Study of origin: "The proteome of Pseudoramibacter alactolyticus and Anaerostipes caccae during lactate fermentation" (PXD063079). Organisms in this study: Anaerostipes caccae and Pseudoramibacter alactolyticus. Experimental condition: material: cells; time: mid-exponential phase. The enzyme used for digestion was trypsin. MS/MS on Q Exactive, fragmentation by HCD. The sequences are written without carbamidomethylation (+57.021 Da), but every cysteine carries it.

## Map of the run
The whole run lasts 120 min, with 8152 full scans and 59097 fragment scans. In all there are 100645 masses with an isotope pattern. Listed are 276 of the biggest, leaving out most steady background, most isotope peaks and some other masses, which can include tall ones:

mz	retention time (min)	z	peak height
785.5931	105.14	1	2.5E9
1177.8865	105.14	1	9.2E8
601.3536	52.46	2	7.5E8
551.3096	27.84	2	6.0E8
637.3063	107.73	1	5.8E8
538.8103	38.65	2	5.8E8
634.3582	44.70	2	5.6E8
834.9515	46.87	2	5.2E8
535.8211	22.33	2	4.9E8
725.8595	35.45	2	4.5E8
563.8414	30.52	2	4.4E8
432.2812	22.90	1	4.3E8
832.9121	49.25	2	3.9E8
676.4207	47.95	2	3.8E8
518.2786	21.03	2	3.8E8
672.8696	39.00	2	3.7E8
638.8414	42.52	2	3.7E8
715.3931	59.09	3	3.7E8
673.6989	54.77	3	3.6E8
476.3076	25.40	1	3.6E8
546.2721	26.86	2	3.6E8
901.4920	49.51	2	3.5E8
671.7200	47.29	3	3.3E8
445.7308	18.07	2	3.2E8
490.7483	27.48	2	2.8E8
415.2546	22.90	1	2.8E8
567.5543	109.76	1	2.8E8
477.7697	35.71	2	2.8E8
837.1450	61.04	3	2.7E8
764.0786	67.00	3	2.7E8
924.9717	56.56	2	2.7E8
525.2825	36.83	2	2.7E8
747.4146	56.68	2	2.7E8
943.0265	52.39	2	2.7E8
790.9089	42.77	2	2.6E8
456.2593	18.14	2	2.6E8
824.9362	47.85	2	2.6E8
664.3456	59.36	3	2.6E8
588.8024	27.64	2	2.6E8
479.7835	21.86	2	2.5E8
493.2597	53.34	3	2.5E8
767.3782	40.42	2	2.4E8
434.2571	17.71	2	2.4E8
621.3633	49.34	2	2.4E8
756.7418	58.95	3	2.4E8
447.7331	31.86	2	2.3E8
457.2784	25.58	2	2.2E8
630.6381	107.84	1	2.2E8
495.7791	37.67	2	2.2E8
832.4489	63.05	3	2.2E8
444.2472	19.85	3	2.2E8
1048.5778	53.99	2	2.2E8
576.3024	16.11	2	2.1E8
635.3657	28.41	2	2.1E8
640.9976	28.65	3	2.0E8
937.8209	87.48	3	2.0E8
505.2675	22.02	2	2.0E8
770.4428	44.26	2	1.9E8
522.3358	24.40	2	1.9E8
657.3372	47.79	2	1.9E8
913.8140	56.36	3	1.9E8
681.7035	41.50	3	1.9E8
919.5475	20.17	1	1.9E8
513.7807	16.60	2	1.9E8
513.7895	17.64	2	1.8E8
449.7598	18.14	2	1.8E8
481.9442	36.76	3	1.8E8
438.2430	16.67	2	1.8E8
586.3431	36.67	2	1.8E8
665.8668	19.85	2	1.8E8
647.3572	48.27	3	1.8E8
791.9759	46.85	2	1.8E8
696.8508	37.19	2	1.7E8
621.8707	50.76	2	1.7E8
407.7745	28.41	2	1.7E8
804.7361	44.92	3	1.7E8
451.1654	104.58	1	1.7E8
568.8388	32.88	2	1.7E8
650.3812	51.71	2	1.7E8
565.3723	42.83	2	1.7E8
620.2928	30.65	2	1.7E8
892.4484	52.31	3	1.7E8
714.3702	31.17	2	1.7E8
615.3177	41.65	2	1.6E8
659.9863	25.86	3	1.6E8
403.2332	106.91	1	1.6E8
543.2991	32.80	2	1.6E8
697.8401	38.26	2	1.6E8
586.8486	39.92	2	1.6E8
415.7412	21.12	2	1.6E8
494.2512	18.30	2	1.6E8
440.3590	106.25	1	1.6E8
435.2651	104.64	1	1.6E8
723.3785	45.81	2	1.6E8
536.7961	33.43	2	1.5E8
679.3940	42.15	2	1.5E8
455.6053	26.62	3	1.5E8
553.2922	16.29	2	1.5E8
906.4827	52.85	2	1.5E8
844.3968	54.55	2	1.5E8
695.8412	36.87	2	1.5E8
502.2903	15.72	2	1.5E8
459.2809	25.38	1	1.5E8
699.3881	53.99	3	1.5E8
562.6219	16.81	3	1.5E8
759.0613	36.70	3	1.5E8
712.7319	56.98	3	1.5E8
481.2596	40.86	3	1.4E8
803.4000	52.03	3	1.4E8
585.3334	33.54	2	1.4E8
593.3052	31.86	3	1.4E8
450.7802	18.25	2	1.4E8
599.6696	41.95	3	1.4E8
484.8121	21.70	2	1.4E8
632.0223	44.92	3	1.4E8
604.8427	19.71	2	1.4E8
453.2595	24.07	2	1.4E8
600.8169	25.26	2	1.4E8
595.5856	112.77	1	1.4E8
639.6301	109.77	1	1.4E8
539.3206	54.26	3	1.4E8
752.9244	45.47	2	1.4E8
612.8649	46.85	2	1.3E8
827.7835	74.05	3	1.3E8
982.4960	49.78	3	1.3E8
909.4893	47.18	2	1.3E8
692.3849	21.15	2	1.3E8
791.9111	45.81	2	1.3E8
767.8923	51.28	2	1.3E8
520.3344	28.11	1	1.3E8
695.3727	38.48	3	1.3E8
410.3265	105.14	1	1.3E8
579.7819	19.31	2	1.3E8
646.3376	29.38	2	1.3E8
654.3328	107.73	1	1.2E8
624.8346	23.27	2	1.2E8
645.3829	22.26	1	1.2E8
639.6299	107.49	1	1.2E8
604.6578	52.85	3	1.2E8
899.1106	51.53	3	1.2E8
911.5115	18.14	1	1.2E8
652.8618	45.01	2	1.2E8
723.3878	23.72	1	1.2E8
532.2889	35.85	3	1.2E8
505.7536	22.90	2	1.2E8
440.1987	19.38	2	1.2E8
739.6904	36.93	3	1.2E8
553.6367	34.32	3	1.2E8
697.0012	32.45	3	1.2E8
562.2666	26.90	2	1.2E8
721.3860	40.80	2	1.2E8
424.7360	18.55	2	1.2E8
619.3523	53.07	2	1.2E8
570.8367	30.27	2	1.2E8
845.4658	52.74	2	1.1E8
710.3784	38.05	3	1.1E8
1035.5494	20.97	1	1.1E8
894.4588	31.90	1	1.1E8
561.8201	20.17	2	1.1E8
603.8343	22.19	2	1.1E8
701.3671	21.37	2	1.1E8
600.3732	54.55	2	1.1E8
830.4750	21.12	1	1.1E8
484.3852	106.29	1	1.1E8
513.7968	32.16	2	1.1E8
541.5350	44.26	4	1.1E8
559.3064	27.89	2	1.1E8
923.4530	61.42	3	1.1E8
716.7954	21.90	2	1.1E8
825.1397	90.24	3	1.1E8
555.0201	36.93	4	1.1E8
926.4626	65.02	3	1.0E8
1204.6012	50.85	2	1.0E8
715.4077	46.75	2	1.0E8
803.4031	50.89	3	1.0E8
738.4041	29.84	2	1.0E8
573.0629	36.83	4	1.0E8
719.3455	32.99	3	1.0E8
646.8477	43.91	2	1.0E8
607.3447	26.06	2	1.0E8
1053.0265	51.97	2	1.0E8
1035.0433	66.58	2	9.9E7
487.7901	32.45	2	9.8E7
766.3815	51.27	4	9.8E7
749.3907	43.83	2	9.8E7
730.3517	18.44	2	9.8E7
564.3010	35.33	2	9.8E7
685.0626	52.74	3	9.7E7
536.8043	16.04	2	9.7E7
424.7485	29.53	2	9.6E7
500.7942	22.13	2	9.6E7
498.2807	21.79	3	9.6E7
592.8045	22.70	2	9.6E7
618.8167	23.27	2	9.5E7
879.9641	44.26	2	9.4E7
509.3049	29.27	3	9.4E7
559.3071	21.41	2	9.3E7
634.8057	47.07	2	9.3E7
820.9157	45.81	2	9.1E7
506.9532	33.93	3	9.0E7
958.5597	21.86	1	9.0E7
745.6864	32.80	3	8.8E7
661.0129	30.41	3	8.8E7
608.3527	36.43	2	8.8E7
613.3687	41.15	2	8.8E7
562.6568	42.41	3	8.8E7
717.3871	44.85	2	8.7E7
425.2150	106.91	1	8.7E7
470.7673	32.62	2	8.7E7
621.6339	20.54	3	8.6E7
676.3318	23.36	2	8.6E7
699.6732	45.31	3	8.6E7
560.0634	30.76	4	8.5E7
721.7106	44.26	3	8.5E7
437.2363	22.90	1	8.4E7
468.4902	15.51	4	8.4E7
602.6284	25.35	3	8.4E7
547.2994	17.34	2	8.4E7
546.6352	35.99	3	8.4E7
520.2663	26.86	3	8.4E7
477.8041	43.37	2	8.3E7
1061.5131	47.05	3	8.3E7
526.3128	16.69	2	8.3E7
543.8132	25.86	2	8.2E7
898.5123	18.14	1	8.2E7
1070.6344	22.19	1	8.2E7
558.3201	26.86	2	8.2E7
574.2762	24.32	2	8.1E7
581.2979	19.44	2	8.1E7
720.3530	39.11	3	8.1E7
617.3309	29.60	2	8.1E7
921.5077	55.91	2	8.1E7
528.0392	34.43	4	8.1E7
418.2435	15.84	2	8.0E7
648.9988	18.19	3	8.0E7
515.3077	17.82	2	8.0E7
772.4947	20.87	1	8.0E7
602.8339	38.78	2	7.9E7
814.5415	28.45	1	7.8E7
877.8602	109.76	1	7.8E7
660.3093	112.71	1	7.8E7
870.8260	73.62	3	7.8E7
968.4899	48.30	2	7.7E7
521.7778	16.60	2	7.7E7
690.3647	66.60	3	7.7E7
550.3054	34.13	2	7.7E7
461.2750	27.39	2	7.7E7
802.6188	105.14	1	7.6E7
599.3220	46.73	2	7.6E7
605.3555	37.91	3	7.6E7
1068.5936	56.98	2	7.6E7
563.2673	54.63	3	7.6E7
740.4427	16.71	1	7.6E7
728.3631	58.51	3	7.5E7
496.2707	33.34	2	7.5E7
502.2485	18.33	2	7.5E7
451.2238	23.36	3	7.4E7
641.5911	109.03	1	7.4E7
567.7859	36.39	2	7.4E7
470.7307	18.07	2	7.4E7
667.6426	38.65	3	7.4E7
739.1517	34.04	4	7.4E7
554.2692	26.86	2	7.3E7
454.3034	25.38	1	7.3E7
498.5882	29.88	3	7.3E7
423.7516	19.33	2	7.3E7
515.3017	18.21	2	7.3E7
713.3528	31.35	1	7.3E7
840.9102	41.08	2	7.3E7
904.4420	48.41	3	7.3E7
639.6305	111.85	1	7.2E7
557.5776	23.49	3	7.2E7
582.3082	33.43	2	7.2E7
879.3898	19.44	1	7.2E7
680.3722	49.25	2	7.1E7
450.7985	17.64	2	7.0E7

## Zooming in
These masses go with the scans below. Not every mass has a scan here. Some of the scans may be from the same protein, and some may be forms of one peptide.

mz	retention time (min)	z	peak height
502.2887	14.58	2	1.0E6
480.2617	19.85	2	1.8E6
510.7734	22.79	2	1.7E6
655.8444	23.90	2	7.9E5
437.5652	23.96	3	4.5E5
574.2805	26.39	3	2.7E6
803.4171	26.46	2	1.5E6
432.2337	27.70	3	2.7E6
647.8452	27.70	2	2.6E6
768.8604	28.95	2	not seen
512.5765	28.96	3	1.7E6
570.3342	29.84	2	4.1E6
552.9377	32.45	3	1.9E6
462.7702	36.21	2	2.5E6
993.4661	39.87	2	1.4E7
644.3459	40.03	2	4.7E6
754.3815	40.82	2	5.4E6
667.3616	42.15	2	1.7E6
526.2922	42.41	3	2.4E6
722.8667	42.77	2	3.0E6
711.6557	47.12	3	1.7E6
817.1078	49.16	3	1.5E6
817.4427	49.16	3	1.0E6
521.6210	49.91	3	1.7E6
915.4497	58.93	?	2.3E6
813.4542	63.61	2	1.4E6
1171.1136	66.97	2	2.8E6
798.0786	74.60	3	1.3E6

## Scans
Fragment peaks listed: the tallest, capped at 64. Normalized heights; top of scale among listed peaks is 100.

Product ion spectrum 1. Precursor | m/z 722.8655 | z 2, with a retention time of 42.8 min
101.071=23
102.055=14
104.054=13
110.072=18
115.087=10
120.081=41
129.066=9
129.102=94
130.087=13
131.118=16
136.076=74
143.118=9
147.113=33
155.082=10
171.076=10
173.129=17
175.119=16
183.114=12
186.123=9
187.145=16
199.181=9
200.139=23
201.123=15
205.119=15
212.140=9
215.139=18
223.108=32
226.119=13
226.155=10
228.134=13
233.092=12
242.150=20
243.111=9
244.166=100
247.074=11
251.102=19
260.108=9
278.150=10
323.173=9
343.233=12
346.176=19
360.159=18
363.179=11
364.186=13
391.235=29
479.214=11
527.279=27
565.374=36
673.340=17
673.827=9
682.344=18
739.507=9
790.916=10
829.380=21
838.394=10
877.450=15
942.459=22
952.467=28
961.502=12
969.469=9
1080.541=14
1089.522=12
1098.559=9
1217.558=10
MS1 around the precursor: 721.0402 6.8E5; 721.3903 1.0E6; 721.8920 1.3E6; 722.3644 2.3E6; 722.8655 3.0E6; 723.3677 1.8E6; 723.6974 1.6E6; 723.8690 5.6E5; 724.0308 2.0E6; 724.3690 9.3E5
Fragment matches:
147.113 y(1)
244.166 y(2)
343.233 y(3)
952.467 y(8)
1080.541 y(9)
251.102 b(2)
364.186 b(3)
129.102 y(1)-H2O
130.087 y(1)-NH3
226.155 y(2)-H2O
233.092 b(2)-H2O
346.176 b(3)-H2O
223.108 a(2)
479.214 internal DSYL
101.071 Imm-Q
104.054 Imm-M
136.076 Imm-Y
Assignment: YSLQMDSYLVPK with an M+1 precursor
Conf.: secure, 99%
Protein: Intein C-terminal splicing region (ANACAC_02886, B0MHC4, Anaerostipes caccae)

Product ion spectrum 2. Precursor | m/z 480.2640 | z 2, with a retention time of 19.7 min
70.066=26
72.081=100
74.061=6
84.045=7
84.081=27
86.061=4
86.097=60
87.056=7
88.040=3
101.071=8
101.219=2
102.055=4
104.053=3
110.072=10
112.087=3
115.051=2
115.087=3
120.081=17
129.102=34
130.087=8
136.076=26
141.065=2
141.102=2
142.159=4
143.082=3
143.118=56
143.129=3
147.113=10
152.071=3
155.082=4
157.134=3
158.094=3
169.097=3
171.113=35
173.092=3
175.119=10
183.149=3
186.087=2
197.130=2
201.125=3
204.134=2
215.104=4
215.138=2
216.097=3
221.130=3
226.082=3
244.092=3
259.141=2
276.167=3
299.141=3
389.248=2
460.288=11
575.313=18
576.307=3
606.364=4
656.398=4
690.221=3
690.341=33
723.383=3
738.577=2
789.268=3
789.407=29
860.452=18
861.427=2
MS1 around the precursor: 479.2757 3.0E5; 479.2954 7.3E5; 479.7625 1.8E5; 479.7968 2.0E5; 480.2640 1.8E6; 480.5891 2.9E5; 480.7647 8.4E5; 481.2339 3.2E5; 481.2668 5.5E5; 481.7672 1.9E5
Fragment matches:
175.119 y(1)
276.167 y(2)
389.248 y(3)
460.288 y(4)
575.313 y(5)
690.341 y(6)
789.407 y(7)
860.452 y(8)
171.113 b(2)
158.094 y(1)-NH3
259.141 y(2)-NH3
143.118 a(2)
197.130 internal LT-H2O
215.104 internal VD
215.138 internal LT
72.081 Imm-V
74.061 Imm-T
86.097 Imm-L/I
88.040 Imm-D
112.087 Imm-R-NH3
Assignment: VAVDDALTR
Conf.: secure, 99%
Protein: Thymidylate kinase (tmk, B0MFL0, Anaerostipes caccae)

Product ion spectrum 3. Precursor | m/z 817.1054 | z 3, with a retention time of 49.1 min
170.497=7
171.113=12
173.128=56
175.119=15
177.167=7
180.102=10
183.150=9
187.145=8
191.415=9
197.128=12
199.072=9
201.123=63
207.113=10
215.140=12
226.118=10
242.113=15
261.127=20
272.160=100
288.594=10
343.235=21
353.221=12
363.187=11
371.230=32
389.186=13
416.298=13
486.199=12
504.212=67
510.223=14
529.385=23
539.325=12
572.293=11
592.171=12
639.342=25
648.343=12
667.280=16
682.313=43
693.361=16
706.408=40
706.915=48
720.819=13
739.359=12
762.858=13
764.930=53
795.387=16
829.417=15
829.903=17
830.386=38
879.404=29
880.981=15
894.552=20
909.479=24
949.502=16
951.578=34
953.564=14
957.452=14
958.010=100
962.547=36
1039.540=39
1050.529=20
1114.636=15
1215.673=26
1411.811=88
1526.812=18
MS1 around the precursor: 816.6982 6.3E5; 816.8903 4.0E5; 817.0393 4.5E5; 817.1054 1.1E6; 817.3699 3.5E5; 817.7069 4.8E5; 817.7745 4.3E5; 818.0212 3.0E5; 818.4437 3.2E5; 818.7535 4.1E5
Fragment matches:
175.119 y(1)
416.298 y(3)
529.385 y(4)
894.552 y(7)
951.578 y(8)
1114.636 y(9)
1411.811 y(12)
706.408 y(12)^2
909.479 y(16)^2
958.010 y(17)^2
1039.540 y(18)^2
201.123 b(2)
272.160 b(3)
371.230 b(4)
949.502 y(17)-NH3^2
353.221 b(4)-H2O
173.128 a(2)
343.235 a(4)
171.113 internal AV
197.128 internal PV
242.113 internal PGS
504.212 internal PGSFD
706.915 y(12)^2 13C
Assignment: SIAVYPGSFDPVTYGHLDIIKR with an M+1 precursor
Conf.: secure, 99%
Protein: Phosphopantetheine adenylyltransferase (coaD, B0M9X5, Anaerostipes caccae)

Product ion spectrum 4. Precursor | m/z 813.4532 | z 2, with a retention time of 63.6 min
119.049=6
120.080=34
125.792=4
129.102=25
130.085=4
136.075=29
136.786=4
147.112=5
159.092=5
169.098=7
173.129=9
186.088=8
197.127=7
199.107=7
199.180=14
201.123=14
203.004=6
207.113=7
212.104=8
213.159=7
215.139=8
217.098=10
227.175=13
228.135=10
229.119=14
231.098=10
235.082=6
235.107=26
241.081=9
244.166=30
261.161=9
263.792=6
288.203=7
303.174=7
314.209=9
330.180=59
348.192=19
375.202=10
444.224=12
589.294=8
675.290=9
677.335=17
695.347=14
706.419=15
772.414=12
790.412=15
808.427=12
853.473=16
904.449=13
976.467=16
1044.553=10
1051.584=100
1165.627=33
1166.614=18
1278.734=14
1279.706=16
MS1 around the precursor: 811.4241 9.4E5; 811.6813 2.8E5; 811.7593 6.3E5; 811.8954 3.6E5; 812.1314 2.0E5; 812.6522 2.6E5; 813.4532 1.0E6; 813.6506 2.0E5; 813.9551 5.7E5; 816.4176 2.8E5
Fragment matches:
147.112 y(1)
244.166 y(2)
706.419 y(6)
853.473 y(7)
1051.584 y(9)
1165.627 y(10)
235.107 b(2)
348.192 b(3)
129.102 y(1)-H2O
130.085 y(1)-NH3
217.098 b(2)-H2O
330.180 b(3)-H2O
207.113 a(2)
173.129 internal SI-CO
197.127 internal TL-H2O
199.107 internal PT
199.180 internal IL-CO
201.123 internal SI
212.104 internal NP
215.139 internal TL
227.175 internal IL
228.135 internal LN
314.209 internal SIL
120.080 Imm-F
Assignment: FSILNPTFTFTLPK
Conf.: secure, 99%
Protein: Alcohol dehydrogenase, iron-dependent (ANACAC_01179, B0MC88, Anaerostipes caccae)

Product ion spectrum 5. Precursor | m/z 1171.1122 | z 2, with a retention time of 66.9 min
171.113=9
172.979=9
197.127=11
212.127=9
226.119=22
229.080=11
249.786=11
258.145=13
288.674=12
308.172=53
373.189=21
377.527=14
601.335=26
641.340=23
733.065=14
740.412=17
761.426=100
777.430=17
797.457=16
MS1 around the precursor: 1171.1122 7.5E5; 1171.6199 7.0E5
Fragment matches: none
Assignment: none found

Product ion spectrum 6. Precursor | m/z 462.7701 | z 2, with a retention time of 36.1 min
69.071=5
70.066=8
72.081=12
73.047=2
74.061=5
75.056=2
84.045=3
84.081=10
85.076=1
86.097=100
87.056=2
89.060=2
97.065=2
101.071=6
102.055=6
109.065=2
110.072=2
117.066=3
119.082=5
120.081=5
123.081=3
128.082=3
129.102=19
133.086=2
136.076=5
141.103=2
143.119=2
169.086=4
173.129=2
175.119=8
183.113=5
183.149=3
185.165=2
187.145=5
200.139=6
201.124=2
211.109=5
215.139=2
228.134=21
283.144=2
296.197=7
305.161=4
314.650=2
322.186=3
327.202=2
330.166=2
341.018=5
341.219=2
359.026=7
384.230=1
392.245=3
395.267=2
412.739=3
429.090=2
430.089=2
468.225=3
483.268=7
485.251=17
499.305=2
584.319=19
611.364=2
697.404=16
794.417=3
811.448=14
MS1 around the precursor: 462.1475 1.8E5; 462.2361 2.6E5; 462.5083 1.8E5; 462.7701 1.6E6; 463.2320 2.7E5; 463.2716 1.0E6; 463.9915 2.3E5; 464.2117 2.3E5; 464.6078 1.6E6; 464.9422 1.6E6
Fragment matches:
175.119 y(1)
322.186 y(2)
485.251 y(3)
584.319 y(4)
697.404 y(5)
811.448 y(6)
228.134 b(2)
341.219 b(3)
305.161 y(2)-NH3
468.225 y(3)-NH3
794.417 y(6)-NH3
211.109 b(2)-NH3
200.139 a(2)
327.202 internal NIV
72.081 Imm-V
86.097 Imm-L/I
87.056 Imm-N
120.081 Imm-F
136.076 Imm-Y
Assignment: INIVYFR
Conf.: secure, 99%
Protein: Intein C-terminal splicing region (ANACAC_02886, B0MHC4, Anaerostipes caccae)

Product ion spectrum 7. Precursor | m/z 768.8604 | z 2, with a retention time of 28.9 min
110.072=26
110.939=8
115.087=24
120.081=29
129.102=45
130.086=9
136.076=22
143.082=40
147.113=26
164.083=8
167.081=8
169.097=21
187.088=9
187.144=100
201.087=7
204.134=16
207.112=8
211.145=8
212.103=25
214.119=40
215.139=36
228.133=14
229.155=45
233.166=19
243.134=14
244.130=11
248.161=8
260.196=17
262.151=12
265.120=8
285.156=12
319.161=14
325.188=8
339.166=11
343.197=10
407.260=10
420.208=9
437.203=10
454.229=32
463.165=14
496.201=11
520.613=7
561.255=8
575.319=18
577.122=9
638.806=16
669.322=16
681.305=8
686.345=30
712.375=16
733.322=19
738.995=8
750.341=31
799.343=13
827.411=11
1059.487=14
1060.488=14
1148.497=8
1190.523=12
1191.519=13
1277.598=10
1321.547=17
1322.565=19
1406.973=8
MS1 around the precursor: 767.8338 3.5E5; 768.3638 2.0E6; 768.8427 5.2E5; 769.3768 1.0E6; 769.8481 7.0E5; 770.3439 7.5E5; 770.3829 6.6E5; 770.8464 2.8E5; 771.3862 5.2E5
Fragment matches:
147.113 y(1)
248.161 y(2)
575.319 y(5)
712.375 y(6)
827.411 y(7)
1059.487 y(9)
1190.523 y(10)
215.139 b(2)
129.102 y(1)-H2O
130.086 y(1)-NH3
187.144 a(2)
110.072 Imm-H
1060.488 y(9) 13C
1191.519 y(10) 13C
Assignment: TIMMTMDHPVMTK with an M+1 precursor
Conf.: secure, 99%
Protein: Intein C-terminal splicing region (ANACAC_02886, B0MHC4, Anaerostipes caccae)

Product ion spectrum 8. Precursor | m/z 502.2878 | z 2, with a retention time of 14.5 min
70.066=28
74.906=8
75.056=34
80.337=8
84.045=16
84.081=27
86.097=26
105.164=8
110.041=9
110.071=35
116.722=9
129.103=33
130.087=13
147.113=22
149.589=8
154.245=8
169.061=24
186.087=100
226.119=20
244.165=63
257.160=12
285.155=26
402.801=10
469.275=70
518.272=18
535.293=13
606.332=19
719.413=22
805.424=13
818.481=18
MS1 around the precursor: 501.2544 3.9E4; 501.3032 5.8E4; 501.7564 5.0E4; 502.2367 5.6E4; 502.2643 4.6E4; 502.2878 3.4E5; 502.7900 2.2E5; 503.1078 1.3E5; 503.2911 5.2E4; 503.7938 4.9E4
Fragment matches:
147.113 y(1)
244.165 y(2)
469.275 y(4)
606.332 y(5)
719.413 y(6)
818.481 y(7)
186.087 b(2)
285.155 b(3)
535.293 b(5)
129.103 y(1)-H2O
130.087 y(1)-NH3
169.061 b(2)-NH3
518.272 b(5)-NH3
257.160 a(3)
226.119 internal PQ
70.066 Imm-P
84.045 Imm-Q-NH3
84.081 Imm-K-NH3
86.097 Imm-L/I
110.071 Imm-H
Assignment: GQVLHPQPK
Conf.: secure, 99%
Protein: Intein C-terminal splicing region (ANACAC_02886, B0MHC4, Anaerostipes caccae)

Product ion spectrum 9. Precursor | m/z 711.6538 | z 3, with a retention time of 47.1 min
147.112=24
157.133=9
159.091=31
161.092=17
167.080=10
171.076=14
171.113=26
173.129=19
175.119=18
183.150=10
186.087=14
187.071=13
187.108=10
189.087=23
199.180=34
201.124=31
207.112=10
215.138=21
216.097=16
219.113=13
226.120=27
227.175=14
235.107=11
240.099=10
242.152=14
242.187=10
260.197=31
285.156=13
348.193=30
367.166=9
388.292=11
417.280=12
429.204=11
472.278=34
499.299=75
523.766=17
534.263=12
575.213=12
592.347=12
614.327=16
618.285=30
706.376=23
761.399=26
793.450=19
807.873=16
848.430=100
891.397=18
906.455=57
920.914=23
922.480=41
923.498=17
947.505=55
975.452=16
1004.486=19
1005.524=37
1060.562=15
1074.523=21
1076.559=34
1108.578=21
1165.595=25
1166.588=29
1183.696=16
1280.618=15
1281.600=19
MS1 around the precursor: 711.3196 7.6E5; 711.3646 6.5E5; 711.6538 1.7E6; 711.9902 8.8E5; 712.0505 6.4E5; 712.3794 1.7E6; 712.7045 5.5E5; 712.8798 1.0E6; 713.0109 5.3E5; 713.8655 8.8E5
Fragment matches:
147.112 y(1)
260.197 y(2)
388.292 y(3)
793.450 y(6)
922.480 y(7)
1108.578 y(8)
1165.595 y(9)
1280.618 y(10)
189.087 b(2)
242.187 y(2)-H2O
171.076 b(2)-H2O
161.092 a(2)
159.091 Imm-W
Assignment: TSSQDADFDGWEEFEKLK with an M+1 precursor
Conf.: probable, 95%
Protein: Intein C-terminal splicing region (ANACAC_02886, B0MHC4, Anaerostipes caccae)

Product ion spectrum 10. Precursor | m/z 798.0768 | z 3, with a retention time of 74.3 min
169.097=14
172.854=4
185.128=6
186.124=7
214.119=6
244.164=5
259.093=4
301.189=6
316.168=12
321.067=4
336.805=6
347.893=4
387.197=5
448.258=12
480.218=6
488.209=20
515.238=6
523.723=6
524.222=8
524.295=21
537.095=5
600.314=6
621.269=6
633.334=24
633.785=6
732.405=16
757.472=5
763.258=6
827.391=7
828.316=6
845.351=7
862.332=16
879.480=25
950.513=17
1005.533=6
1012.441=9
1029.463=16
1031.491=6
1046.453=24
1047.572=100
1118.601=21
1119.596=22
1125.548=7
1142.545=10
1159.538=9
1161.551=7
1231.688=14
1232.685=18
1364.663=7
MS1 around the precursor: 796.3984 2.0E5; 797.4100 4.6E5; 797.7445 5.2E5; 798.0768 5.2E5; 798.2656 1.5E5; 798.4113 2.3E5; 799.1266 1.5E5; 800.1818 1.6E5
Fragment matches: none
Assignment: none found

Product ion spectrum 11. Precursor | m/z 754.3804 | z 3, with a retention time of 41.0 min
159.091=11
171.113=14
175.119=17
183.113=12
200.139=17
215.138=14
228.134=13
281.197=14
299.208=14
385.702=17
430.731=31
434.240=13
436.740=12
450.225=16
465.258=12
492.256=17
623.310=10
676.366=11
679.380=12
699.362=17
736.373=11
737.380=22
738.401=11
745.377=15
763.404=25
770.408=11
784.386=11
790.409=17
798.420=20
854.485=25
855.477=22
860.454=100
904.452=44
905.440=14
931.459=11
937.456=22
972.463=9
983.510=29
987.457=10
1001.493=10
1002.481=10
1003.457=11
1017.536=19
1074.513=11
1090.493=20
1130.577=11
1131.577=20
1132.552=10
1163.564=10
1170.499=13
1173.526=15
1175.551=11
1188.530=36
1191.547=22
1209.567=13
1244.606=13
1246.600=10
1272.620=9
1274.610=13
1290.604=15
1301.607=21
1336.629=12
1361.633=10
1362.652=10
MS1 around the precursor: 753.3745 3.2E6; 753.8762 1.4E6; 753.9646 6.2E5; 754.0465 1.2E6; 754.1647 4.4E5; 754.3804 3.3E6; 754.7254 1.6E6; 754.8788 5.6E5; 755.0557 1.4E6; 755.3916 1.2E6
Fragment matches:
763.404 y(6)
860.454 y(7)
430.731 y(7)^2
1188.530 b(11)
1301.607 b(12)
1170.499 b(11)-H2O
215.138 a(2)
Assignment: EIASYHGDVSELVPPYVEQK with an M+1 precursor
Conf.: uncertain, 60%
Competing matches: other - uncertain, 40%
Protein: Phosphopantetheine adenylyltransferase (coaD, B0M9X5, Anaerostipes caccae), if the peptide is right

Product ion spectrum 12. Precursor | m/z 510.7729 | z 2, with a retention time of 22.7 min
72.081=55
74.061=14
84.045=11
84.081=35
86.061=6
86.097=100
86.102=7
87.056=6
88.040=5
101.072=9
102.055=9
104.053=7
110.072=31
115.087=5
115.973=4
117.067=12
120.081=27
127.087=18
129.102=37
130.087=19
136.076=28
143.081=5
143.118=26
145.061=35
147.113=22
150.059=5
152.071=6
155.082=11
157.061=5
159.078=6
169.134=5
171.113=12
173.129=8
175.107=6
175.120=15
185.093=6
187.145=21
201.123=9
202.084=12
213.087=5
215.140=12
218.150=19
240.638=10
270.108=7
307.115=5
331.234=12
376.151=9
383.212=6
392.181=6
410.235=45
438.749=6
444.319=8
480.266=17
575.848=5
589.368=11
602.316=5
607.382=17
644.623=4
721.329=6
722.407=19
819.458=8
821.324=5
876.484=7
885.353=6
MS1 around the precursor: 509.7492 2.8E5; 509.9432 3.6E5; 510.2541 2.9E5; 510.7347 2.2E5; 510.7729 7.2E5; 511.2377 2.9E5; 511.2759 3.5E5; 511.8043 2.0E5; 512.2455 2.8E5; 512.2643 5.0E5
Fragment matches:
147.113 y(1)
218.150 y(2)
331.234 y(3)
444.319 y(4)
607.382 y(5)
722.407 y(6)
819.458 y(7)
410.235 y(7)^2
876.484 y(8)
438.749 y(8)^2
145.061 b(2)
202.084 b(3)
129.102 y(1)-H2O
130.087 y(1)-NH3
201.123 y(2)-NH3
117.067 a(2)
127.087 internal GP-CO
155.082 internal GP
185.093 internal PD-CO
213.087 internal PD
270.108 internal GPD
376.151 internal PDY
392.181 internal DYL
602.316 internal PDYLI
84.081 Imm-K-NH3
86.097 Imm-L/I
88.040 Imm-D
136.076 Imm-Y
Assignment: SGGPDYLIAK
Conf.: secure, 99%
Protein: Intein C-terminal splicing region (ANACAC_02886, B0MHC4, Anaerostipes caccae)

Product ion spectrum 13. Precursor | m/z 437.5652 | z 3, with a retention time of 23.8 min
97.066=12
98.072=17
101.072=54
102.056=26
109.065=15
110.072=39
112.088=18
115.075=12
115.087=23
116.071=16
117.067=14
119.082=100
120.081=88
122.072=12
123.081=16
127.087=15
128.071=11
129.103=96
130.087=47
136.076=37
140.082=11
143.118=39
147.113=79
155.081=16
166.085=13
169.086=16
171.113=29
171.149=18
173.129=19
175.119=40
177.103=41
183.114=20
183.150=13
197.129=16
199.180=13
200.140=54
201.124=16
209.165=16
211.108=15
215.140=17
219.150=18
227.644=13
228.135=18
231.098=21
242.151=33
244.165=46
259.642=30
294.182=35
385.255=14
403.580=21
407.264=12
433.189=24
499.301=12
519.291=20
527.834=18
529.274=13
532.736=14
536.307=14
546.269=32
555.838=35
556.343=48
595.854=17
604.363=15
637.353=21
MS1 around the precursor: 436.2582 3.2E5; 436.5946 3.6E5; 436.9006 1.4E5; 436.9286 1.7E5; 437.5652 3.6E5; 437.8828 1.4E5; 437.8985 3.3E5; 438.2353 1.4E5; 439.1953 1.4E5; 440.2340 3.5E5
Fragment matches:
147.113 y(1)
294.182 y(2)
407.264 y(3)
536.307 y(4)
637.353 y(5)
433.189 b(3)
546.269 b(4)
129.103 y(1)-H2O
130.087 y(1)-NH3
101.072 Imm-Q
102.056 Imm-E
112.088 Imm-R-NH3
120.081 Imm-F
Assignment: M(+15.99)REIQTELFK
Conf.: secure, 99%
Protein: Intein C-terminal splicing region (ANACAC_02886, B0MHC4, Anaerostipes caccae)

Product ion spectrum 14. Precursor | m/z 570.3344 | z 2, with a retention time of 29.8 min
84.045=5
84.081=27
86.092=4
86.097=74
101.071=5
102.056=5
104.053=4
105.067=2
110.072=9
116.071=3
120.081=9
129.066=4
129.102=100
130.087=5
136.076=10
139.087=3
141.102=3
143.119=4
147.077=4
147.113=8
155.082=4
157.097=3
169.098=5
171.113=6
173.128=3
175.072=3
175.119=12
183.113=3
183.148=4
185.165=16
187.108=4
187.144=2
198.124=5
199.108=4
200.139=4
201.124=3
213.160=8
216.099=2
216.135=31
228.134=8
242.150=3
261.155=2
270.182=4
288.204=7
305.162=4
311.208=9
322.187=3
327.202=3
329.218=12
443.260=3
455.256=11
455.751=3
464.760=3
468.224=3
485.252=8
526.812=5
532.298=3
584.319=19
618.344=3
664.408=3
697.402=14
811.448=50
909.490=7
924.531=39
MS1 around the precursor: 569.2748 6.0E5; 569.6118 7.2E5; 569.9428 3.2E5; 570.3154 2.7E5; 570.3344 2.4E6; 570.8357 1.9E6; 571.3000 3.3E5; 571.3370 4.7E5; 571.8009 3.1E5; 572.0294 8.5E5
Against scan 6, this peptide measures about 215.13 Da heavier. Recurring here: that scan's y(1), y(2), y(3), y(4), y(5) and y(6). Shifted by that mass: that scan's b(2) to 443.260 (b(4) here).
Fragment matches:
175.119 y(1)
322.187 y(2)
485.252 y(3)
584.319 y(4)
697.402 y(5)
811.448 y(6)
924.531 y(7)
526.812 y(8)^2
216.135 b(2)
329.218 b(3)
443.260 b(4)
305.162 y(2)-NH3
468.224 y(3)-NH3
198.124 b(2)-H2O
199.108 b(2)-NH3
311.208 b(3)-H2O
185.165 internal IV-CO
200.139 internal IN-CO
213.160 internal IV
228.134 internal IN
327.202 internal NIV
84.081 Imm-K-NH3
86.097 Imm-L/I
120.081 Imm-F
136.076 Imm-Y
Assignment: SKINIVYFR
Conf.: secure, 99%
Protein: Intein C-terminal splicing region (ANACAC_02886, B0MHC4, Anaerostipes caccae)

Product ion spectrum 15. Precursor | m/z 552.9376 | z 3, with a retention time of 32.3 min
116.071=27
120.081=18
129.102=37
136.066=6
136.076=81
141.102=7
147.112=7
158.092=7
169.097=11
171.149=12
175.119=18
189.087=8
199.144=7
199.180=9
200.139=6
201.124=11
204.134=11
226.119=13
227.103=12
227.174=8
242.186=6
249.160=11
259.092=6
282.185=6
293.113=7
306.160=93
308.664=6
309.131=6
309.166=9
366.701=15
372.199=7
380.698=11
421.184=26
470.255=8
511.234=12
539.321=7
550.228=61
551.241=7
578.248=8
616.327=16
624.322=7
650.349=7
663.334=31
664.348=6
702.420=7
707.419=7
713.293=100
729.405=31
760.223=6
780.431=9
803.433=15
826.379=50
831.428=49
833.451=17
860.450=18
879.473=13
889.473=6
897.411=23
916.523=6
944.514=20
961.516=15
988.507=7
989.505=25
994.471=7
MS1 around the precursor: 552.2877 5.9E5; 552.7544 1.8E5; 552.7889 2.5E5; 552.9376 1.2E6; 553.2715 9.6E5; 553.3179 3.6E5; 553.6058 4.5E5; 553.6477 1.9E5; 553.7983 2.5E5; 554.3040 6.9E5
Fragment matches:
175.119 y(1)
306.160 y(2)
421.184 y(3)
550.228 y(4)
713.293 y(5)
826.379 y(6)
897.411 y(7)
994.471 y(8)
242.186 b(2)
663.334 b(5)
380.698 b(6)^2
831.428 b(7)
944.514 b(8)
158.092 y(1)-NH3
803.433 a(7)
141.102 internal PA-CO
169.097 internal PA
259.092 internal EE
293.113 internal EY
136.076 Imm-Y
Assignment: LKEEYPALYEDMR
Conf.: secure, 99%
Protein: Intein C-terminal splicing region (ANACAC_02886, B0MHC4, Anaerostipes caccae)

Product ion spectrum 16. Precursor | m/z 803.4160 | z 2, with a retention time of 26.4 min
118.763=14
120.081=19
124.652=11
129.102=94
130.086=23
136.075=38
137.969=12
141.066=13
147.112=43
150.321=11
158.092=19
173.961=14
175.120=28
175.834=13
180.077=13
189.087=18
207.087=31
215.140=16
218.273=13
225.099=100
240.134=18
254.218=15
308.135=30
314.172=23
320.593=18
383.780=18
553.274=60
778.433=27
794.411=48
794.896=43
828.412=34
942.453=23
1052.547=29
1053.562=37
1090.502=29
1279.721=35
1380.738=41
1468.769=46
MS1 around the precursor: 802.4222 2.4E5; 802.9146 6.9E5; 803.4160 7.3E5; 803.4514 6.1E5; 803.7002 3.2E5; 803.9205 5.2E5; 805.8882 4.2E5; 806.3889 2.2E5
Fragment matches:
147.112 y(1)
1052.547 y(8)
1380.738 y(11)
225.099 b(2)
553.274 b(5)
828.412 b(7)
942.453 b(8)
129.102 y(1)-H2O
130.086 y(1)-NH3
207.087 b(2)-H2O
308.135 b(3)-H2O
794.411 precursor-NH3^2
189.087 internal ST
120.081 Imm-F
Assignment: HSTVQFQNFQQIK with an M+1 precursor
Conf.: probable, 85%
Competing matches: other - outside chance, 15%
Protein: Intein C-terminal splicing region (ANACAC_02886, B0MHC4, Anaerostipes caccae)

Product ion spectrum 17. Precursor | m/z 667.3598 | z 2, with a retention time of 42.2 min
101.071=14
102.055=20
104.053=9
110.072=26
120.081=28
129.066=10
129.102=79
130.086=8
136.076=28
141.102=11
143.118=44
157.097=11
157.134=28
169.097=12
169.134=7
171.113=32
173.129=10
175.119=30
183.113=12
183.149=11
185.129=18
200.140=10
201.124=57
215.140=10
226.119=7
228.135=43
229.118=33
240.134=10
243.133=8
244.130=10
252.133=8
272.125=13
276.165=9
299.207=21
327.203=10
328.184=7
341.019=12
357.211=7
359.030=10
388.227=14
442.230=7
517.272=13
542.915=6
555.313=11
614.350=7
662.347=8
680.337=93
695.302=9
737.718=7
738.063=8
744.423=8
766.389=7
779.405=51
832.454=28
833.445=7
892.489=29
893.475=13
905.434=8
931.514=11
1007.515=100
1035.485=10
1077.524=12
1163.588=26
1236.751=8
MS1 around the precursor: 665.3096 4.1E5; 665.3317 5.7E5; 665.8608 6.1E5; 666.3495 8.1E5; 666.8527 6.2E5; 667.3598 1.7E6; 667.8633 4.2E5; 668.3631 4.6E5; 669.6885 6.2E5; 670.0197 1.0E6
Fragment matches:
175.119 y(1)
388.227 y(3)
517.272 y(4)
680.337 y(5)
779.405 y(6)
892.489 y(7)
1007.515 y(8)
171.113 b(2)
228.135 b(3)
327.203 b(4)
442.230 b(5)
555.313 b(6)
143.118 a(2)
200.140 a(3)
299.207 a(4)
129.102 internal GV-CO
157.097 internal GV
201.124 internal DL-CO
229.118 internal DL
272.125 internal GVD
102.055 Imm-E
136.076 Imm-Y
Assignment: GLGVDLVYEVNR
Conf.: secure, 99%
Protein: Thymidylate kinase (tmk, B0MFL0, Anaerostipes caccae)

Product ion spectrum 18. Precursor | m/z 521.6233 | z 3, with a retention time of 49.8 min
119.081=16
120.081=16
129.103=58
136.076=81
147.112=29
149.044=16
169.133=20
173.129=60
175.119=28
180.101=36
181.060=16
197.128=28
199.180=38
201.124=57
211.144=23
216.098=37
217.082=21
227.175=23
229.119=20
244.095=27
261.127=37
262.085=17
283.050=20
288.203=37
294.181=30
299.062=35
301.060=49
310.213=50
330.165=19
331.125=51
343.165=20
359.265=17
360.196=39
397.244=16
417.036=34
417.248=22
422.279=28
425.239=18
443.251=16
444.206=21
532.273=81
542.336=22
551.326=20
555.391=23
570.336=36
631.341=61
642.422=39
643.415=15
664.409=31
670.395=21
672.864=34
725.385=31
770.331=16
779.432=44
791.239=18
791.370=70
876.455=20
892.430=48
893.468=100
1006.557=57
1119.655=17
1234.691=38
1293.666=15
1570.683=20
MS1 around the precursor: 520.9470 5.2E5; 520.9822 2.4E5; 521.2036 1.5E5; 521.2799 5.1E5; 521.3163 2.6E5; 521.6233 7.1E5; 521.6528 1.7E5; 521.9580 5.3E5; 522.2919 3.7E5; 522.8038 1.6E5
Fragment matches:
147.112 y(1)
294.181 y(2)
422.279 y(3)
551.326 y(4)
664.409 y(5)
779.432 y(6)
893.468 y(7)
1006.557 y(8)
1119.655 y(9)
1234.691 y(10)
725.385 y(12)^2
201.124 b(2)
444.206 b(4)
129.103 y(1)-H2O
876.455 y(7)-NH3
672.864 y(11)-H2O^2
173.129 a(2)
331.125 internal SQD
343.165 internal LND
120.081 Imm-F
Assignment: LSQDILNDLEKFK
Conf.: probable, 90%
Protein: Intein C-terminal splicing region (ANACAC_02886, B0MHC4, Anaerostipes caccae)

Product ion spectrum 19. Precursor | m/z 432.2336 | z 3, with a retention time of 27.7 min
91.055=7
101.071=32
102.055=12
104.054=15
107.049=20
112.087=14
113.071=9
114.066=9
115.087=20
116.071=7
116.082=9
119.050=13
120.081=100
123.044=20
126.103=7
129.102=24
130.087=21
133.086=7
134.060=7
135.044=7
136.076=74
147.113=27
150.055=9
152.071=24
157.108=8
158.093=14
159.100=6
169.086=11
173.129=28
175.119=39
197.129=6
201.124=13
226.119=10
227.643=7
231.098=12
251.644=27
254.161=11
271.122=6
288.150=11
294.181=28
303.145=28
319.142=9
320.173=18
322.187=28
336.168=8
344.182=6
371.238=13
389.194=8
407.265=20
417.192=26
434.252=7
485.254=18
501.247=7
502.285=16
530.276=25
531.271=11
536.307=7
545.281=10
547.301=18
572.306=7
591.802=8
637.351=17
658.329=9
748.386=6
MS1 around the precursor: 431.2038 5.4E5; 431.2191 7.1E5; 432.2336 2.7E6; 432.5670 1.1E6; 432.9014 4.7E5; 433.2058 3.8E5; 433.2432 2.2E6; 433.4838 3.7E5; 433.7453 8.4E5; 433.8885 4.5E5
Against scan 13, the neutral mass is about 15.99 Da lighter. Recurring here: that scan's y(1), y(2), y(3), y(4) and y(5). Moved by the same mass: scan 13's b(3) to 417.192, b(4) to 530.276.
Fragment matches:
147.113 y(1)
294.181 y(2)
407.265 y(3)
536.307 y(4)
637.351 y(5)
288.150 b(2)
417.192 b(3)
530.276 b(4)
658.329 b(5)
129.102 y(1)-H2O
130.087 y(1)-NH3
748.386 y(6)-NH3
271.122 b(2)-NH3
389.194 a(3)
502.285 a(4)
344.182 internal TEL
101.071 Imm-Q
102.055 Imm-E
104.054 Imm-M
112.087 Imm-R-NH3
120.081 Imm-F
Assignment: MREIQTELFK
Conf.: secure, 99%
Protein: Intein C-terminal splicing region (ANACAC_02886, B0MHC4, Anaerostipes caccae)

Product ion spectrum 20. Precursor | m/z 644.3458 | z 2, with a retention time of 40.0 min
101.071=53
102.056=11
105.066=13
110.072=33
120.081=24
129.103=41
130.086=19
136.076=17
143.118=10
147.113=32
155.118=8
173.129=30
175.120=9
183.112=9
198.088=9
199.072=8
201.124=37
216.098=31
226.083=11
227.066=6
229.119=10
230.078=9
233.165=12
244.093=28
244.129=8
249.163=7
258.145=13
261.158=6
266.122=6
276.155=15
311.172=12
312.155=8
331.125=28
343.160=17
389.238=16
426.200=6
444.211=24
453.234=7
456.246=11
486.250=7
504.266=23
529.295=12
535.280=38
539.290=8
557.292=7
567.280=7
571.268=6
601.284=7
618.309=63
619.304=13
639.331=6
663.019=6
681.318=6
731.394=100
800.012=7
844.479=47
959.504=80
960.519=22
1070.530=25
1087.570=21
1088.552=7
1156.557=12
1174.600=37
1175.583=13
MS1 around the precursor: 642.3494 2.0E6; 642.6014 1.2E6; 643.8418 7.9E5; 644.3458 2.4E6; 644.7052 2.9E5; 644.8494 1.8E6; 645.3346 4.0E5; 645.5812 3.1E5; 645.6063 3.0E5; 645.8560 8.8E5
Against scan 18, the neutral mass is about 275.17 Da lighter. Recurring here: scan 18's b(2), b(4) and y(1). Shifted by that mass: that scan's y(4) to 276.155 (y(2) here), y(5) to 389.238 (y(3) here), y(6) to 504.266 (y(4) here), y(7) to 618.309 (y(5) here), y(8) to 731.394 (y(6) here).
Fragment matches:
147.113 y(1)
276.155 y(2)
389.238 y(3)
504.266 y(4)
618.309 y(5)
731.394 y(6)
844.479 y(7)
959.504 y(8)
1087.570 y(9)
1174.600 y(10)
201.124 b(2)
444.211 b(4)
557.292 b(5)
129.103 y(1)-H2O
130.086 y(1)-NH3
258.145 y(2)-H2O
601.284 y(5)-NH3
1070.530 y(9)-NH3
535.280 y(9)-H2O^2
183.112 b(2)-H2O
311.172 b(3)-H2O
312.155 b(3)-NH3
426.200 b(4)-H2O
173.129 a(2)
529.295 a(5)
198.088 internal SQ-H2O
216.098 internal SQ
229.119 internal DI
230.078 internal ND
244.093 internal QD
331.125 internal SQD
343.160 internal LND
456.246 internal DILN
101.071 Imm-Q
102.056 Imm-E
Assignment: LSQDILNDLEK
Conf.: secure, 99%
Protein: Intein C-terminal splicing region (ANACAC_02886, B0MHC4, Anaerostipes caccae)

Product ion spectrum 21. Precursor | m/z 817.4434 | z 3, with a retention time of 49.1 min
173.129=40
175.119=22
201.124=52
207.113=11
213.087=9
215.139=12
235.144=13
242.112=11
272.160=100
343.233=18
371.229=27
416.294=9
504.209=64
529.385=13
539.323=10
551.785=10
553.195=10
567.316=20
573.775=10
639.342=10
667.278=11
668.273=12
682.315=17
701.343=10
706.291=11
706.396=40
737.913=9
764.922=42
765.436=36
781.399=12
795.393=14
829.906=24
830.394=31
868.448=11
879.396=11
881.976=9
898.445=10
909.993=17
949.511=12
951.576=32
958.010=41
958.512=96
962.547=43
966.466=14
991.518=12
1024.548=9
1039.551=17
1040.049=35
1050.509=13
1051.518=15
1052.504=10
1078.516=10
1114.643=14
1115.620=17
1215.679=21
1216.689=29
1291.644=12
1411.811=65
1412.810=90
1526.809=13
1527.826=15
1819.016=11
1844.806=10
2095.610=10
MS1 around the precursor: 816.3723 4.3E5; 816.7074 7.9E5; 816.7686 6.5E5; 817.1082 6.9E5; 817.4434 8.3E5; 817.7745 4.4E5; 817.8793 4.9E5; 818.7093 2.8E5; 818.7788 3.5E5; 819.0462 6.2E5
Fragment matches:
175.119 y(1)
416.294 y(3)
529.385 y(4)
951.576 y(8)
1114.643 y(9)
1215.679 y(10)
1411.811 y(12)
706.396 y(12)^2
1526.809 y(13)
958.010 y(17)^2
1039.551 y(18)^2
201.124 b(2)
272.160 b(3)
371.229 b(4)
949.511 y(17)-NH3^2
173.129 a(2)
343.233 a(4)
242.112 internal PGS
504.209 internal PGSFD
958.512 y(17)^2 13C
1040.049 y(18)^2 13C
1216.689 y(10) 13C
1412.810 y(12) 13C
Assignment: SIAVYPGSFDPVTYGHLDIIKR with an M+2 precursor
Conf.: secure, 99%
Protein: Phosphopantetheine adenylyltransferase (coaD, B0M9X5, Anaerostipes caccae)

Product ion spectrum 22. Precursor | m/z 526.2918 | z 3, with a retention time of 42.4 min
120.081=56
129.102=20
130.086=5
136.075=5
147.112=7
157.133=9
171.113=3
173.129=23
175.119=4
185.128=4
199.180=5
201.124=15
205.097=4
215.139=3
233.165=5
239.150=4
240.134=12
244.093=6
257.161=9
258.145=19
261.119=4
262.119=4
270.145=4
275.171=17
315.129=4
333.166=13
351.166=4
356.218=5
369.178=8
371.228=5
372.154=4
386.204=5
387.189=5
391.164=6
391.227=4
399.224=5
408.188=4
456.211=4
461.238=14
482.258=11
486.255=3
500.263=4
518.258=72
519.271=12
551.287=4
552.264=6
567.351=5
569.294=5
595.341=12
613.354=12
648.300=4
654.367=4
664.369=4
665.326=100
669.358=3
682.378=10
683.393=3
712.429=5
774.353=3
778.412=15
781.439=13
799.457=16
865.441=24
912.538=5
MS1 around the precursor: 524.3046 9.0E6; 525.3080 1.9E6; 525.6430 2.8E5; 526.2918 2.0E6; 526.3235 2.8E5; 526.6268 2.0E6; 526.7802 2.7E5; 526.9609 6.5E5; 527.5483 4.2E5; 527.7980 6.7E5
Fragment matches:
147.112 y(1)
275.171 y(2)
461.238 y(4)
518.258 y(5)
665.326 y(6)
333.166 y(6)^2
778.412 y(7)
865.441 y(8)
258.145 b(2)
387.189 b(3)
500.263 b(4)
613.354 b(5)
712.429 b(6)
799.457 b(7)
912.538 b(8)
129.102 y(1)-H2O
130.086 y(1)-NH3
257.161 y(2)-H2O
386.204 y(3)-H2O
648.300 y(6)-NH3
240.134 b(2)-H2O
369.178 b(3)-H2O
482.258 b(4)-H2O
595.341 b(5)-H2O
781.439 b(7)-H2O
391.227 b(7)-H2O^2
173.129 internal SI-CO
201.124 internal SI
205.097 internal FG
244.093 internal GGE
262.119 internal FGG
315.129 internal GEQ
356.218 internal EIL
371.228 internal KEI
372.154 internal GGEQ
391.164 internal FGGE
120.081 Imm-F
Assignment: EKEILVSIFGGEQK
Conf.: secure, 99%
Protein: Intein C-terminal splicing region (ANACAC_02886, B0MHC4, Anaerostipes caccae)

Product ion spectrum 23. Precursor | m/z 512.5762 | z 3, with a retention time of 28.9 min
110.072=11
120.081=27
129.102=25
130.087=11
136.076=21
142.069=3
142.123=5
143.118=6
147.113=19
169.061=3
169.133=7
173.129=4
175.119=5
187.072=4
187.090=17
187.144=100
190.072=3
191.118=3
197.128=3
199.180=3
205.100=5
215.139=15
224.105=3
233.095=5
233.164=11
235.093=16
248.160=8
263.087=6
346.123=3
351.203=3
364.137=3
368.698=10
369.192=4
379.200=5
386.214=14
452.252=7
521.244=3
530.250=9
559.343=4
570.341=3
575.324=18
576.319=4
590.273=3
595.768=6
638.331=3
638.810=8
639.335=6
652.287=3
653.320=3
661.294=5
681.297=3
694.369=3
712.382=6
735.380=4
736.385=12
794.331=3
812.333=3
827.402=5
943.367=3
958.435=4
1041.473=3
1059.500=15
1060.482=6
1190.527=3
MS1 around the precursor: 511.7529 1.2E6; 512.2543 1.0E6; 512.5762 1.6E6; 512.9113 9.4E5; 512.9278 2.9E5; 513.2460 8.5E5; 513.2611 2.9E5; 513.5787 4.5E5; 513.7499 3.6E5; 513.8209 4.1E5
Fragment matches:
147.113 y(1)
248.160 y(2)
379.200 y(3)
575.324 y(5)
712.382 y(6)
827.402 y(7)
958.435 y(8)
1059.500 y(9)
530.250 y(9)^2
1190.527 y(10)
595.768 y(10)^2
661.294 y(11)^2
215.139 b(2)
129.102 y(1)-H2O
130.087 y(1)-NH3
694.369 y(6)-H2O
1041.473 y(9)-H2O
521.244 y(9)-H2O^2
652.287 y(11)-H2O^2
197.128 b(2)-H2O
943.367 b(8)-H2O
187.144 a(2)
205.100 internal MT-CO
233.095 internal MT
235.093 internal MM-CO
263.087 internal MM
346.123 internal MMT-H2O
364.137 internal MMT
110.072 Imm-H
Assignment: TIMMTMDHPVMTK
Conf.: secure, 99%
Protein: Intein C-terminal splicing region (ANACAC_02886, B0MHC4, Anaerostipes caccae)
Further peaks fit a co-eluting peptide: EGTPWTGFK, charge 2, m/z 511.75; its peaks: b(2) 187.072, y(3) 351.203, y(4) 452.252, y(5) 638.331, y(6) 735.380

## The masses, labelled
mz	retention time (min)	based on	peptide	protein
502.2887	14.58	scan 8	GQVLHPQPK	Intein C-terminal splicing region (B0MHC4)
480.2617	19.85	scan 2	VAVDDALTR	tmk
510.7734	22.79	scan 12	SGGPDYLIAK	Intein C-terminal splicing region (B0MHC4)
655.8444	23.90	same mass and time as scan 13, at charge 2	M(+15.99)REIQTELFK	Intein C-terminal splicing region (B0MHC4)
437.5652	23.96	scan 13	M(+15.99)REIQTELFK	Intein C-terminal splicing region (B0MHC4)
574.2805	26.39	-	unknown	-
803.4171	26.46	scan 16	HSTVQFQNFQQIK with an M+1 precursor	Intein C-terminal splicing region (B0MHC4)
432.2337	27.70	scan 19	MREIQTELFK	Intein C-terminal splicing region (B0MHC4)
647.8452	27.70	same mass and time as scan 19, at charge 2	MREIQTELFK	Intein C-terminal splicing region (B0MHC4)
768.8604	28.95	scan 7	TIMMTMDHPVMTK with an M+1 precursor	Intein C-terminal splicing region (B0MHC4)
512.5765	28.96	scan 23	TIMMTMDHPVMTK	Intein C-terminal splicing region (B0MHC4)
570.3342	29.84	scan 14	SKINIVYFR	Intein C-terminal splicing region (B0MHC4)
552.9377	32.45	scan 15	LKEEYPALYEDMR	Intein C-terminal splicing region (B0MHC4)
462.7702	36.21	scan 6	INIVYFR	Intein C-terminal splicing region (B0MHC4)
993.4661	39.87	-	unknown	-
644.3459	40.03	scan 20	LSQDILNDLEK	Intein C-terminal splicing region (B0MHC4)
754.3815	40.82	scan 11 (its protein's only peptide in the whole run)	EIASYHGDVSELVPPYVEQK with an M+1 precursor (uncertain)	coaD, if the peptide is right (rests on one peptide)
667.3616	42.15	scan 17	GLGVDLVYEVNR	tmk
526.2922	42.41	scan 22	EKEILVSIFGGEQK	Intein C-terminal splicing region (B0MHC4)
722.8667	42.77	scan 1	YSLQMDSYLVPK with an M+1 precursor	Intein C-terminal splicing region (B0MHC4)
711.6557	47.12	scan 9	TSSQDADFDGWEEFEKLK with an M+1 precursor	Intein C-terminal splicing region (B0MHC4)
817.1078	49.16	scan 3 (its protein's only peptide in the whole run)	SIAVYPGSFDPVTYGHLDIIKR with an M+1 precursor	coaD (rests on one peptide)
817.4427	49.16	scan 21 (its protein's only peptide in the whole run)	SIAVYPGSFDPVTYGHLDIIKR with an M+2 precursor	coaD (rests on one peptide)
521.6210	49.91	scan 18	LSQDILNDLEKFK	Intein C-terminal splicing region (B0MHC4)
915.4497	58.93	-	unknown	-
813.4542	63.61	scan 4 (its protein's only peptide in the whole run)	FSILNPTFTFTLPK	Alcohol dehydrogenase, iron-dependent (B0MC88) (rests on one peptide)
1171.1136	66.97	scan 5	unknown	-
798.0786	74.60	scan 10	unknown	-

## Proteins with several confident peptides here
- Scans 1, 6, 7, 8, 9, 12, 13, 14, 15, 16, 18, 19, 20, 22 and 23: 13 peptides of Intein C-terminal splicing region (ANACAC_02886, B0MHC4, Anaerostipes caccae). These scans cover residues 1-10, 13-39, 54-71, 90-99, 176-184, 188-196, 252-264, 328-339, 414-426 and 497-509 of its 512 residues.
- Scans 2 and 17: 2 peptides of Thymidylate kinase (tmk, B0MFL0, Anaerostipes caccae). These scans cover residues 114-125 and 203-211 of its 216 residues.